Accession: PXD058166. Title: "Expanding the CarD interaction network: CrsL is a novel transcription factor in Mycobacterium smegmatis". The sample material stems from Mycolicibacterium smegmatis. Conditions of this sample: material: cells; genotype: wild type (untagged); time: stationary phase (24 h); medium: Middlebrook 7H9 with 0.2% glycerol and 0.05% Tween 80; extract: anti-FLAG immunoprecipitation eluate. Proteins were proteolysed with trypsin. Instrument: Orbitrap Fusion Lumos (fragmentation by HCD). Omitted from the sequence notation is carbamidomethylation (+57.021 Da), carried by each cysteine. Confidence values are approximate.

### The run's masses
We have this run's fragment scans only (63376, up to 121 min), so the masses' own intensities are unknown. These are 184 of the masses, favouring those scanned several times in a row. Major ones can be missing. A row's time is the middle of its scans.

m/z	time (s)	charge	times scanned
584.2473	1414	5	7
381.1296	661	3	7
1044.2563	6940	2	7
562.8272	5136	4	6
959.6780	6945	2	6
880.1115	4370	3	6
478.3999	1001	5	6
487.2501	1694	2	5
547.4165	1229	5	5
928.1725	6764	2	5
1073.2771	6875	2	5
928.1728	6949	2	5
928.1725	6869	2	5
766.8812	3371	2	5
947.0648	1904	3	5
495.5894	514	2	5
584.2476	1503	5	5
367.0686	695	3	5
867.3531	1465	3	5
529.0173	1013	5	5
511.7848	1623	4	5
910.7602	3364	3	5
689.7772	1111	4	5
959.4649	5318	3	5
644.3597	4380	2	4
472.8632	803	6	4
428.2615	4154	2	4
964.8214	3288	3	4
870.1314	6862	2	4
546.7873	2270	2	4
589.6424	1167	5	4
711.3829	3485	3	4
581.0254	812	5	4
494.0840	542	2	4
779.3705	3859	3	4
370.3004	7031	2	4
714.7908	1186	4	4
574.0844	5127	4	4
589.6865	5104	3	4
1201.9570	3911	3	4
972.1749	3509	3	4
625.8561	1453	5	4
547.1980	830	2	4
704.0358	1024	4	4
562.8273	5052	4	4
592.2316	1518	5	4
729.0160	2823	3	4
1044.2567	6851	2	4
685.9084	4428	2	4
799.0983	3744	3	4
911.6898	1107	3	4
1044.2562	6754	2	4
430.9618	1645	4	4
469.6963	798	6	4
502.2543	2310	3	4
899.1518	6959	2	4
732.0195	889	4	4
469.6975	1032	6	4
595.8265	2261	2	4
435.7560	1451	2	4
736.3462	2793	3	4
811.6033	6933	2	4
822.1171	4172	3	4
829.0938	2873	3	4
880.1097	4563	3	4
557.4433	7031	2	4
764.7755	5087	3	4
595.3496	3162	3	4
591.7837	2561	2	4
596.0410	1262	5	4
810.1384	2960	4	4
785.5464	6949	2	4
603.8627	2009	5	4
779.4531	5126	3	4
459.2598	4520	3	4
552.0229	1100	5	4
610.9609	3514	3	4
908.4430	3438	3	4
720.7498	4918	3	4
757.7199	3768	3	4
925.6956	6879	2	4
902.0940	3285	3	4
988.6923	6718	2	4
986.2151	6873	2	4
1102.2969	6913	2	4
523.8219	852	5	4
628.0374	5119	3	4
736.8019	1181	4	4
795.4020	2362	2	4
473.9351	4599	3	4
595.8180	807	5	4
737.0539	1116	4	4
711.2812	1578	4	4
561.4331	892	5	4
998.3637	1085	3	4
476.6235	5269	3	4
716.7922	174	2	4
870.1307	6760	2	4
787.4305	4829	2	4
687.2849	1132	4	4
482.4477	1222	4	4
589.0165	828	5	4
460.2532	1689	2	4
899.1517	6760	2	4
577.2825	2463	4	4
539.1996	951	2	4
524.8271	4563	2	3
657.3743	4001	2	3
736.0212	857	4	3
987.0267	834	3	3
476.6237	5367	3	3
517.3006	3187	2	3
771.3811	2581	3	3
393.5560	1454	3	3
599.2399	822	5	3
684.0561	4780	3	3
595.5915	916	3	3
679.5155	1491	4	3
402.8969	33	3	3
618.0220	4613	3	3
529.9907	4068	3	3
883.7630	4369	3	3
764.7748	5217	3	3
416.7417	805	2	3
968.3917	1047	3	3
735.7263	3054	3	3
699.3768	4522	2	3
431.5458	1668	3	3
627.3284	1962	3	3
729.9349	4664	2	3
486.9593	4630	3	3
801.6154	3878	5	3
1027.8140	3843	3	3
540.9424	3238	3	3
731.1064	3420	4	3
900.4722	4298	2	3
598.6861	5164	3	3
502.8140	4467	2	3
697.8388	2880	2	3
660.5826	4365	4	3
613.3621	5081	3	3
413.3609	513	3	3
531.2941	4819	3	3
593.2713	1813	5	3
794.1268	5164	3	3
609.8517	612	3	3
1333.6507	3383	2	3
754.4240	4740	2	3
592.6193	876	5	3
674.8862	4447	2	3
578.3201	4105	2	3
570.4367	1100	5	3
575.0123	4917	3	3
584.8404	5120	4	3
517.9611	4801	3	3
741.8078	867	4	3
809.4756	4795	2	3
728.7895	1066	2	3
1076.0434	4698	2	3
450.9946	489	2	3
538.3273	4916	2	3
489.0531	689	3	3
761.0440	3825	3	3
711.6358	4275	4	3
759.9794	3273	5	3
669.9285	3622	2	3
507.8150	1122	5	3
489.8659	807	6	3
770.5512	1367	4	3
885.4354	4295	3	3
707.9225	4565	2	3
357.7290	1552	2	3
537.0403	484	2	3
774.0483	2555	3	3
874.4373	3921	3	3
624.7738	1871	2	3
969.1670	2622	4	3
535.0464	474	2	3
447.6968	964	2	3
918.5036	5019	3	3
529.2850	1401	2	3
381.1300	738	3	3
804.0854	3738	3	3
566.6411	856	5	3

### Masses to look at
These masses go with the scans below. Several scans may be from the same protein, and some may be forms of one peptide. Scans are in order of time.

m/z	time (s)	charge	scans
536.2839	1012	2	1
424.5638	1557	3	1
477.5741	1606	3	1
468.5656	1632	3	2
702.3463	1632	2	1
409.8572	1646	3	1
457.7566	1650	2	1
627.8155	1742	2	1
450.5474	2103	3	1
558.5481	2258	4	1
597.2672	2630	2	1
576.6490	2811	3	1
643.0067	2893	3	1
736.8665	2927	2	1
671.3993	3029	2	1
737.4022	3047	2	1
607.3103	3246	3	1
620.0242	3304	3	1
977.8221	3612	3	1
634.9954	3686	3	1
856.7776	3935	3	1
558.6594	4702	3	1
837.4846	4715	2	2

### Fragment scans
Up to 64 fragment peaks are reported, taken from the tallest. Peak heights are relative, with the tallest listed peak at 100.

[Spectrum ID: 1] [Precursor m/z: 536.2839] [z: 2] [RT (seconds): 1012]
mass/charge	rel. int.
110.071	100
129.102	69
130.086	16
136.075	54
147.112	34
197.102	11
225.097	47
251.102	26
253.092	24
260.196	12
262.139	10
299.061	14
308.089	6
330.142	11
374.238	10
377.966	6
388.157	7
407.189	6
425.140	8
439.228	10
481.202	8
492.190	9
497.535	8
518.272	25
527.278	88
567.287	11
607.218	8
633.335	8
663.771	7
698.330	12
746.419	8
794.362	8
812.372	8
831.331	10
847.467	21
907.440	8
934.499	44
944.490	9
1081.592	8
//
Matched peaks: 110.071 immonium H; 527.278 parent-18^2+; 129.102 y1-18; 225.097 b2; 934.499 y8; 147.112 y1; 847.467 y7; 130.086 y1-17; 698.330 b6; 260.196 y2; 197.102 a2; 567.287 b5; 374.238 y3; 439.228 b4; 907.440 b8-18; 633.335 y5; 812.372 b7; 794.362 b7-18; 746.419 y6
Peptide: HSTIQMNLK
Estimated confidence: high, 99%

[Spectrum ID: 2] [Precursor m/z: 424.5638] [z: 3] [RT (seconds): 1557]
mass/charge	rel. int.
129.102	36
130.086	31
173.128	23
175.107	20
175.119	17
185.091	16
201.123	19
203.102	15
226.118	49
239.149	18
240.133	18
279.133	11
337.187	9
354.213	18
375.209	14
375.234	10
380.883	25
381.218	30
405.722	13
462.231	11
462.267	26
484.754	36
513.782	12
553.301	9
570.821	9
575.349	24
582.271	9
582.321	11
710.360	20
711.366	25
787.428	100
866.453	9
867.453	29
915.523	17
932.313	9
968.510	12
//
Matched peaks: 787.428 y7; 381.218 y10^3+ M+1; 462.267 y4; 380.883 y10^3+; 575.349 y5; 354.213 PQK internal; 175.119 y1; 915.523 y8; 513.782 y9-17^2+; 375.234 y3; 570.821 y10^2+
Peptide: MPQKPDLSSLR
Estimated confidence: high, 99%

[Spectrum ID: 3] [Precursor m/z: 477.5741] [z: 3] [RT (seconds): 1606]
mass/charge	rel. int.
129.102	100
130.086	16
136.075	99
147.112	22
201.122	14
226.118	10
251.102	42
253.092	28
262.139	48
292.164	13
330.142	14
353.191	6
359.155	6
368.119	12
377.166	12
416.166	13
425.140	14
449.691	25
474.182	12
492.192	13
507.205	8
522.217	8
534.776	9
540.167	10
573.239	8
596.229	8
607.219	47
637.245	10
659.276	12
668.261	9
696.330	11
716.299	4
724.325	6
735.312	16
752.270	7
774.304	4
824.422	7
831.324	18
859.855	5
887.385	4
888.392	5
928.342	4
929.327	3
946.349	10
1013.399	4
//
Matched peaks: 129.102 y1-18; 136.075 immonium Y; 147.112 y1; 130.086 y1-17; 696.330 y8; 534.776 y11^2+; 824.422 y9
Peptide: NTFPFKGYTGGGGK
Estimated confidence: fairly high, 90%

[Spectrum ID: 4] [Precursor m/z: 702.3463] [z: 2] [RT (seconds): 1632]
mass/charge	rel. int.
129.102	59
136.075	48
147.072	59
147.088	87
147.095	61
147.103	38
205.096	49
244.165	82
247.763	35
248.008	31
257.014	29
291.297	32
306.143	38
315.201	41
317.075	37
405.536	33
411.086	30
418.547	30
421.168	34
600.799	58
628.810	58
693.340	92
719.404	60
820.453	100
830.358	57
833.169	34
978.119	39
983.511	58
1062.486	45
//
Matched peaks: 820.453 y7; 693.340 parent-18^2+; 244.165 y2; 719.404 y6; 129.102 y1-18; 628.810 y11^2+; 983.511 y8; 205.096 b2; 136.075 immonium Y; 315.201 y3; 306.143 b3; 421.168 b4
Peptide: FGTDYTFEKAPK
Estimated confidence: high, 99%

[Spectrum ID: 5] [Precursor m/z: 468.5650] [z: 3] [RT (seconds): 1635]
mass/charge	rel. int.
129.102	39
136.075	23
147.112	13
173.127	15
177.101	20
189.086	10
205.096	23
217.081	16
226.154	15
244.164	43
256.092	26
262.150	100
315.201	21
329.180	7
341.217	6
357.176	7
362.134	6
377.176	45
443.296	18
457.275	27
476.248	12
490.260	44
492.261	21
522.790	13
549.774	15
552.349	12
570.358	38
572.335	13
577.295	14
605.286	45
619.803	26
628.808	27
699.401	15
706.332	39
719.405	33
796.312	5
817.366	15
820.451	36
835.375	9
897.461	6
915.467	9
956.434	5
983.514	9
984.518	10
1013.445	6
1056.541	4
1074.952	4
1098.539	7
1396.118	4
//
Same neutral mass as scan 4, at another charge and at about the same time. The peaks in common include that scan's b2, y2, y3, y6, y7, y8 and y11^2+.
Matched peaks: 244.164 y2; 129.102 y1-18; 820.451 y7; 719.405 y6; 628.808 y11^2+; 619.803 y11-18^2+; 136.075 immonium Y; 205.096 b2; 492.261 y8^2+; 315.201 y3; 177.101 a2; 443.296 y4; 226.154 y2-18; 549.774 y9^2+; 147.112 y1; 572.335 y5; 476.248 FEKA internal; 984.518 y8 M+1; 983.514 y8; 329.180 EKA internal; 1098.539 y9
Peptide: FGTDYTFEKAPK
Estimated confidence: high, 99%

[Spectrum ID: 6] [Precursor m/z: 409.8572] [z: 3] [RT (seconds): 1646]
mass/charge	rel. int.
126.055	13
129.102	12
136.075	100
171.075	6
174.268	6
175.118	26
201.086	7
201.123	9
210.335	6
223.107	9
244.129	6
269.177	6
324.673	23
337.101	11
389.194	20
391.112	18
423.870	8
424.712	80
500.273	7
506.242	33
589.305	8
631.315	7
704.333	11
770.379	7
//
Matched peaks: 136.075 immonium Y; 424.712 y6^2+; 506.242 y7^2+; 175.118 y1; 324.673 y4^2+; 389.194 y5^2+; 500.273 y3-17; 631.315 y4-17; 201.086 AE internal
Peptide: ESYAEMWRR
Estimated confidence: high, 98%

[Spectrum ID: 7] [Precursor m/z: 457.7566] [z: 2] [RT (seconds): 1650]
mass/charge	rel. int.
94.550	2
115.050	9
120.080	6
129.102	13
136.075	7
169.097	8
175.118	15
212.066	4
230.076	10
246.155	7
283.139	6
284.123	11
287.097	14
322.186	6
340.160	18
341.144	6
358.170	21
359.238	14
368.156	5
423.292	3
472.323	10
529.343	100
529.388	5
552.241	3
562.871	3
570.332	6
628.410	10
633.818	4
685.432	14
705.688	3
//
Matched peaks: 529.343 y5; 175.118 y1; 359.238 y3; 287.097 b4; 685.432 y7; 628.410 y6; 472.323 y4; 230.076 b3; 115.050 b2; 246.155 y2; 368.156 b5-18; 212.066 b3-18
Peptide: GGDGVGILAR
Estimated confidence: high, 99%

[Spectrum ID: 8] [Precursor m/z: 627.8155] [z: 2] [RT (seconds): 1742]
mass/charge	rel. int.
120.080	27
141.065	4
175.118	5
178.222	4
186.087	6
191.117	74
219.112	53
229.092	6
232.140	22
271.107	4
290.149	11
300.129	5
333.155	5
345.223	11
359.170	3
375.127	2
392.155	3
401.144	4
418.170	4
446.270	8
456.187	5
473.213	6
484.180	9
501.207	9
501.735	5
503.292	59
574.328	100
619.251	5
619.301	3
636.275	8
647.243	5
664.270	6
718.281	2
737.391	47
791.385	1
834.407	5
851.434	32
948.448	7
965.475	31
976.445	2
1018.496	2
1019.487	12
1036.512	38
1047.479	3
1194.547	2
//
Matched peaks: 574.328 y6; 191.117 a2; 503.292 y5; 219.112 b2; 737.391 y7; 1036.512 y10; 851.434 y8; 965.475 y9; 120.080 immonium F; 232.140 y2; 1019.487 y10-17; 290.149 b3; 345.223 y3; 501.207 b5-17; 446.270 y4; 948.448 y9-17; 186.087 AN internal; 229.092 NN internal; 664.270 b6-17; 300.129 ANN internal; 175.118 y1; 333.155 FAN internal; 834.407 y8-17; 619.301 parent-17^2+; 392.155 NNY internal; 1018.496 y10-18
Peptide: AFANNYAGTIGR
Estimated confidence: high, 99%

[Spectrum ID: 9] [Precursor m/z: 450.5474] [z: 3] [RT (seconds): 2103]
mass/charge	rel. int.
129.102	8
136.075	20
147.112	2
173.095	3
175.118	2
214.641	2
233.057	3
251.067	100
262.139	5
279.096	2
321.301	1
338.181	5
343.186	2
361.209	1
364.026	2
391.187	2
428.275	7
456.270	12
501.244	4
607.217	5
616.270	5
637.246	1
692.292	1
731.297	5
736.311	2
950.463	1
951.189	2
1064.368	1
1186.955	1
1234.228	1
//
Matched peaks: 136.075 immonium Y; 456.270 b3; 428.275 a3; 616.270 y4; 731.297 y5; 338.181 y2; 501.244 y3; 175.118 y1; 343.186 b2
Peptide: RWIYDDYYR
Estimated confidence: high, 99%

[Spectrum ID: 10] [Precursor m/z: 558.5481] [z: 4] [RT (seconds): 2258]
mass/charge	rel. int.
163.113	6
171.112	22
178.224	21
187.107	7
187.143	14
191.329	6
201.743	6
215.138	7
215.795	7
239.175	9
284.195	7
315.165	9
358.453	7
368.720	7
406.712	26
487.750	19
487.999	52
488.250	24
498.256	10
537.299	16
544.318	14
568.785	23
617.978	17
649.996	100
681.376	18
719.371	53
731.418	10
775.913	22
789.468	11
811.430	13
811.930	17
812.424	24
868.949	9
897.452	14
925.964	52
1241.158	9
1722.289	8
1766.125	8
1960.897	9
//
Matched peaks: 649.996 y19^3+; 719.371 y13^2+; 925.964 y18^2+; 406.712 y7^2+; 812.424 y7; 171.112 b2; 487.750 y19^4+; 681.376 y6; 811.930 y15^2+ M+1; 897.452 y17^2+; 544.318 y5; 811.430 y15^2+; 868.949 y16^2+; 284.195 b3
Peptide: VALPGGDAIGSRPLDMHQAGLR
Estimated confidence: fairly high, 90%

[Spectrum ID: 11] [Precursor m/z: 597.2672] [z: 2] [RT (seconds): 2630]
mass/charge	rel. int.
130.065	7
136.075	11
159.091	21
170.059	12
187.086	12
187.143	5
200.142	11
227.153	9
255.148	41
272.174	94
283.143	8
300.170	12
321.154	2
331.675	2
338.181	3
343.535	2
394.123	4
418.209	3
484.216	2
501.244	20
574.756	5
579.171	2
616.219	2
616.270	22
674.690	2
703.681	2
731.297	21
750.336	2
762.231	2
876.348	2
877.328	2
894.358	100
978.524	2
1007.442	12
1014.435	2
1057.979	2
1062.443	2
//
Against scan 9, this peptide measures about 156.10 Da lighter. Shared peaks include scan 9's y2, y3, y4 and y5. Shifted by that mass: that scan's b3 to 300.170 (b2 here).
Matched peaks: 894.358 y6; 272.174 a2; 616.270 y4; 159.091 immonium W; 731.297 y5; 501.244 y3; 1007.442 y7; 300.170 b2; 136.075 immonium Y; 394.123 YDD internal; 338.181 y2; 321.154 y2-17; 876.348 y6-18; 877.328 y6-17; 484.216 y3-17
Peptide: WIYDDYYR
Estimated confidence: high, 99%

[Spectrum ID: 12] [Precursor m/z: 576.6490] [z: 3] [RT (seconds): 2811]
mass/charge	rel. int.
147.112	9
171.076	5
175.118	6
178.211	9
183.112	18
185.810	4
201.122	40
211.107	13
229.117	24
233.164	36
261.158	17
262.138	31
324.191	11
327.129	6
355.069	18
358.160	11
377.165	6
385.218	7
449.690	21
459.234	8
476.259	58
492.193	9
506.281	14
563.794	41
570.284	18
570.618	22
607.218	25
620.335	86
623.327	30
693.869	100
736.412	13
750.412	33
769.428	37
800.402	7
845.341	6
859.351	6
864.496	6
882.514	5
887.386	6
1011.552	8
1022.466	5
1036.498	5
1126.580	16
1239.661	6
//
Matched peaks: 693.869 y12^2+; 620.335 y11^2+; 563.794 y10^2+; 201.122 a2; 769.428 y7; 233.164 IF-28 internal; 750.412 y13^2+; 623.327 PRNPTG internal; 229.117 b2; 261.158 IF internal; 1126.580 y10; 506.281 y9^2+; 211.107 b2-18; 324.191 b3-18; 358.160 LDE internal; 147.112 y1; 1011.552 y9; 385.218 y7^2+; 864.496 y8-18; 1239.661 y11; 882.514 y8
Peptide: EVIFLDELPRNPTGK
Estimated confidence: high, 99%

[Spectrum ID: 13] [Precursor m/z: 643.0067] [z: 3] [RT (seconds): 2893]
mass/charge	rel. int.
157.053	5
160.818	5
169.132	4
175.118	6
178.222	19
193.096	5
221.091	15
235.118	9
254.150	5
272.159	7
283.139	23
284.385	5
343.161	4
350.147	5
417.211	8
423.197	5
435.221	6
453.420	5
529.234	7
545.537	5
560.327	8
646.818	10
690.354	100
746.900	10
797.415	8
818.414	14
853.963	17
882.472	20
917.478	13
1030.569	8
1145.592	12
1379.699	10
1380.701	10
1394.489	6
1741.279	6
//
Matched peaks: 690.354 y11^2+; 882.472 y15^2+; 853.963 y14^2+; 221.091 b2; 818.414 y6; 917.478 y7; 1145.592 y9; 1380.701 y11 M+1; 1379.699 y11; 746.900 y12^2+; 235.118 PH internal; 1030.569 y8; 417.211 b4-18; 797.415 y13^2+; 560.327 y4; 272.159 GLT internal; 175.118 y1; 435.221 b4; 350.147 PHD internal; 254.150 GLT-18 internal; 193.096 a2
Peptide: YGLTIPHDLVEEAWKR
Estimated confidence: high, 99%

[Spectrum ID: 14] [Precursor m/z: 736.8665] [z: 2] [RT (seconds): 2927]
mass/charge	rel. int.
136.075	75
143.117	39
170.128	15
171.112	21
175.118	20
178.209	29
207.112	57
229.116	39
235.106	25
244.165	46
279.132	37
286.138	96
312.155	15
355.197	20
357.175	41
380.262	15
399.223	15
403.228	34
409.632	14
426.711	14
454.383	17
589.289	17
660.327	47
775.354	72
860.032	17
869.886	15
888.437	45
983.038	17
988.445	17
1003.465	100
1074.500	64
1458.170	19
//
Matched peaks: 1003.465 y9; 286.138 b3; 775.354 y7; 1074.500 y10; 660.327 y6; 888.437 y8; 357.175 AADV internal; 143.117 a2; 229.116 ID internal; 403.228 y3; 171.112 b2; 175.118 y1; 589.289 y5; 399.223 b4
Peptide: GIDLADIDAADVER
Estimated confidence: high, 99%

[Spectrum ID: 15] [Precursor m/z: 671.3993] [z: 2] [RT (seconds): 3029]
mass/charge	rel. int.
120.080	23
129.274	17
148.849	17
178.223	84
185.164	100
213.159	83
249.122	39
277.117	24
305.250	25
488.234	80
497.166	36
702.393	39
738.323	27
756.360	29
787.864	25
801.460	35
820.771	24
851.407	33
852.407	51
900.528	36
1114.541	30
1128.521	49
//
Matched peaks: 702.393 y6; 900.528 y8; 801.460 y7
Peptide: VTAAVVVPVMLSR
Estimated confidence: fairly high, 90%

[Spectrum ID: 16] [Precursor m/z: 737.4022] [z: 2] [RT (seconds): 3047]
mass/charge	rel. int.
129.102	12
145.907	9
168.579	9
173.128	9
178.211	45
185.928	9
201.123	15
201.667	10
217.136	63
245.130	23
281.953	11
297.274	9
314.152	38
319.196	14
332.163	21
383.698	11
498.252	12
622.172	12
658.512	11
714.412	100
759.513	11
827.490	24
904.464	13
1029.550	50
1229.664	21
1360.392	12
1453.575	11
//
Matched peaks: 714.412 y7; 217.136 a2; 1029.550 y10; 314.152 b3-18; 827.490 y8; 245.130 b2; 332.163 b3; 1229.664 y12; 201.123 y2-17; 319.196 y3; 129.102 y1-18
Peptide: MLSLSDLPAQVTAK
Estimated confidence: fairly high, 90%

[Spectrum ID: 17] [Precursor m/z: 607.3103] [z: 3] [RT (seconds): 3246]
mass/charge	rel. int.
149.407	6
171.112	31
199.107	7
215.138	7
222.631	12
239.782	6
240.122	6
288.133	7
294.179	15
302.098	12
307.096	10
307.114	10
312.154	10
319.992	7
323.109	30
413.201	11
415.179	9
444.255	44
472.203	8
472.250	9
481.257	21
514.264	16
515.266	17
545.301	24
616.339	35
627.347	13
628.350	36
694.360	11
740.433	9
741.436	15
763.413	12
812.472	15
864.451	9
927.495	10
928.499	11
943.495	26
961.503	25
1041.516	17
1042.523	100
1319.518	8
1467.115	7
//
Matched peaks: 444.255 y4; 616.339 y6; 943.495 y9-18; 961.503 y9; 545.301 y5; 481.257 y9^2+; 763.413 y7; 222.631 y4^2+; 312.154 b3-18; 472.250 y9-18^2+; 864.451 y8
Peptide: ISELTWEPTFATPATR
Estimated confidence: fairly high, 90%
Likely also present: AVDDAIVAYFK, 2+, precursor 606.32. Ions: 171.112 b2; 294.179 y2; 472.203 b5; 627.347 y5; 740.433 y6; 1041.516 y9

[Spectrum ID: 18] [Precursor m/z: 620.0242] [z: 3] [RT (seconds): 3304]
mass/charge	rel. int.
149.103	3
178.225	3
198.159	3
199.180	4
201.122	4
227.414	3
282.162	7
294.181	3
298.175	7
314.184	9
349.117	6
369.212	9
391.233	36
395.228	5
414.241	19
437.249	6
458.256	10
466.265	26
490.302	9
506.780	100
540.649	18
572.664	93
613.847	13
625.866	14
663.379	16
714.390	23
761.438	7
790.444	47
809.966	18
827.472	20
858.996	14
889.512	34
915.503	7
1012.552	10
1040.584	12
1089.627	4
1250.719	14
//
Matched peaks: 572.664 y17^3+; 391.233 y3; 466.265 PPSLA internal; 714.390 y6; 827.472 y7; 414.241 y7^2+; 809.966 y16^2+; 1250.719 y12; 625.866 y12^2+; 1040.584 y10; 369.212 PSLA internal; 314.184 y5^2+; 490.302 y4; 298.175 PSL internal; 761.438 y15^2+; 437.249 VLSH internal; 395.228 PPSL internal; 294.181 y2
Peptide: AAPPSLAPIGGVLSHVPFK
Estimated confidence: high, 99%

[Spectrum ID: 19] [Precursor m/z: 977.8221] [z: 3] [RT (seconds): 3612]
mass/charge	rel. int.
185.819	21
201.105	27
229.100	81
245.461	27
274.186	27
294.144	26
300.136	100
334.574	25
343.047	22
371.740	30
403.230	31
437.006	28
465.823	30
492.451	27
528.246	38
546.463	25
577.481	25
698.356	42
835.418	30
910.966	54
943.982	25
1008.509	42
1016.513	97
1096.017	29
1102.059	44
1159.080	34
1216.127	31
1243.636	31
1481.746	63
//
Matched peaks: 300.136 b3; 1016.513 y18^2+; 1481.746 y13; 910.966 y16^2+; 528.246 PMAID internal; 1159.080 y21^2+; 403.230 y3; 274.186 y2
Peptide: AMPMAIDAVPNPEIHNGLAVQMIDEVR
Estimated confidence: fairly high, 90%

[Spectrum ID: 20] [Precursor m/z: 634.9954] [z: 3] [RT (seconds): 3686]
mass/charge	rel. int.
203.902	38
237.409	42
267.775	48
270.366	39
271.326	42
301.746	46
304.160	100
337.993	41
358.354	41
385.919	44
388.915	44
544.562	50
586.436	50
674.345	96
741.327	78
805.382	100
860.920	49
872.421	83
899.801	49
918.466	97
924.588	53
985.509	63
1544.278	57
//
Matched peaks: 304.160 y2; 805.382 y7; 918.466 y8; 674.345 y6; 872.421 b8; 741.327 b7-18; 985.509 b9
Peptide: HISNGYSILLMALADER
Estimated confidence: fairly high, 90%

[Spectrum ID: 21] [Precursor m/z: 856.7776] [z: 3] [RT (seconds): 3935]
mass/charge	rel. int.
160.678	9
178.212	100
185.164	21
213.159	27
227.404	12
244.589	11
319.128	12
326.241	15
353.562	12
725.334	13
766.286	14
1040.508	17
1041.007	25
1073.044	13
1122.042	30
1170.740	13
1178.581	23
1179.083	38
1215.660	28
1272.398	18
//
Matched peaks: 1179.083 y21^2+ M+1; 1122.042 y20^2+; 1215.660 y11; 213.159 b2; 1041.007 y19^2+ M+1; 1178.581 y21^2+; 185.164 a2; 1040.508 y19^2+; 326.241 b3
Peptide: VIIYDDEYTAAVAQAETELGKLR
Estimated confidence: low, 60%
Other possibilities: something else (low, 40%)

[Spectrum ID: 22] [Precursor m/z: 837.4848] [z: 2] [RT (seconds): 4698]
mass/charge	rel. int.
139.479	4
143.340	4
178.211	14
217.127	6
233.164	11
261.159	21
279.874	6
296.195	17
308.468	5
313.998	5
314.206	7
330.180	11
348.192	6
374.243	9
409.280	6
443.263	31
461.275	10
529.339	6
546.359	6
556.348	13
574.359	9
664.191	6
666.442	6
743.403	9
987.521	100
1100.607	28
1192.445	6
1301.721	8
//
Matched peaks: 987.521 y9; 443.263 b4-18; 1100.607 y10; 261.159 b2; 296.195 LSI-18 internal; 556.348 b5-18; 233.164 a2; 330.180 FLS-18 internal; 461.275 b4; 574.359 b5; 374.243 b3; 743.403 y7; 314.206 LSI internal; 348.192 FLS internal
Peptide: LFLSIIPFPEISAAR
Estimated confidence: fairly high, 90%

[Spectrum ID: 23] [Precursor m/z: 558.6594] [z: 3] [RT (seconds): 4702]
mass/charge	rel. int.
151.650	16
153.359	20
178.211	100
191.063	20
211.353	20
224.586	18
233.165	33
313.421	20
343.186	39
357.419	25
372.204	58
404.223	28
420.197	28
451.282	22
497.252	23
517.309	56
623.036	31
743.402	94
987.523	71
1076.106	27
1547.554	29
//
Matched peaks: 743.402 y7; 987.523 y9; 372.204 y7^2+; 517.309 y5; 233.165 a2; 404.223 y4
Peptide: LFLSIIPFPEISAAR
Estimated confidence: fairly high, 90%

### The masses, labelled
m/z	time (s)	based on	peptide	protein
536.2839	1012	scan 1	HSTIQMNLK	mimA
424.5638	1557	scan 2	MPQKPDLSSLR	fadD2
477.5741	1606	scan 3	NTFPFKGYTGGGGK	fadD2
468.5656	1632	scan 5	FGTDYTFEKAPK	mimA
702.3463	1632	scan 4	FGTDYTFEKAPK	mimA
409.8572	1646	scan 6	ESYAEMWRR	mimA
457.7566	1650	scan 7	GGDGVGILAR	fadD2
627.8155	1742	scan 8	AFANNYAGTIGR	mimA
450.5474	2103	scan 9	RWIYDDYYR	mimA
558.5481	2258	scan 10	VALPGGDAIGSRPLDMHQAGLR	murA
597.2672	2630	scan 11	WIYDDYYR	mimA
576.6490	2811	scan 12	EVIFLDELPRNPTGK	fadD2
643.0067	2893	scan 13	YGLTIPHDLVEEAWKR	mimA
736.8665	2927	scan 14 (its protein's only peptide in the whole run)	GIDLADIDAADVER	General substrate transporter (I7FLW8) (rests on one peptide)
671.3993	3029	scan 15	VTAAVVVPVMLSR	fadD2
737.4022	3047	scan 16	MLSLSDLPAQVTAK	fadD2
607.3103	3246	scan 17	ISELTWEPTFATPATR	mimA
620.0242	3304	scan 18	AAPPSLAPIGGVLSHVPFK	fadD2
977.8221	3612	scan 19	AMPMAIDAVPNPEIHNGLAVQMIDEVR	mimA
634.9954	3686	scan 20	HISNGYSILLMALADER	mimA
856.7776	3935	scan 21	VIIYDDEYTAAVAQAETELGKLR (uncertain)	fadD2, if the peptide is right
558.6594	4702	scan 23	LFLSIIPFPEISAAR	mimA
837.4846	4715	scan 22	LFLSIIPFPEISAAR	mimA

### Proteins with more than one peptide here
- Scans 1, 4, 5, 6, 8, 9, 11, 13, 17, 19, 20, 22 and 23: 11 peptides of Propane 2-monooxygenase, hydroxylase component large subunit (mimA, A0QTU8). These scans cover residues 13-40, 88-138, 157-168, 229-245, 285-301 and 310-325 of its 542 residues.
- Scans 2, 3, 7, 12, 15, 16 and 18: 7 peptides of Long-chain-fatty-acid--CoA ligase FadD13 (fadD2, I7G3K8). These scans cover residues 1-14, 106-115, 236-254, 304-316, 324-334, 417-430 and 533-547 of its 558 residues. Scan 21 may belong here too.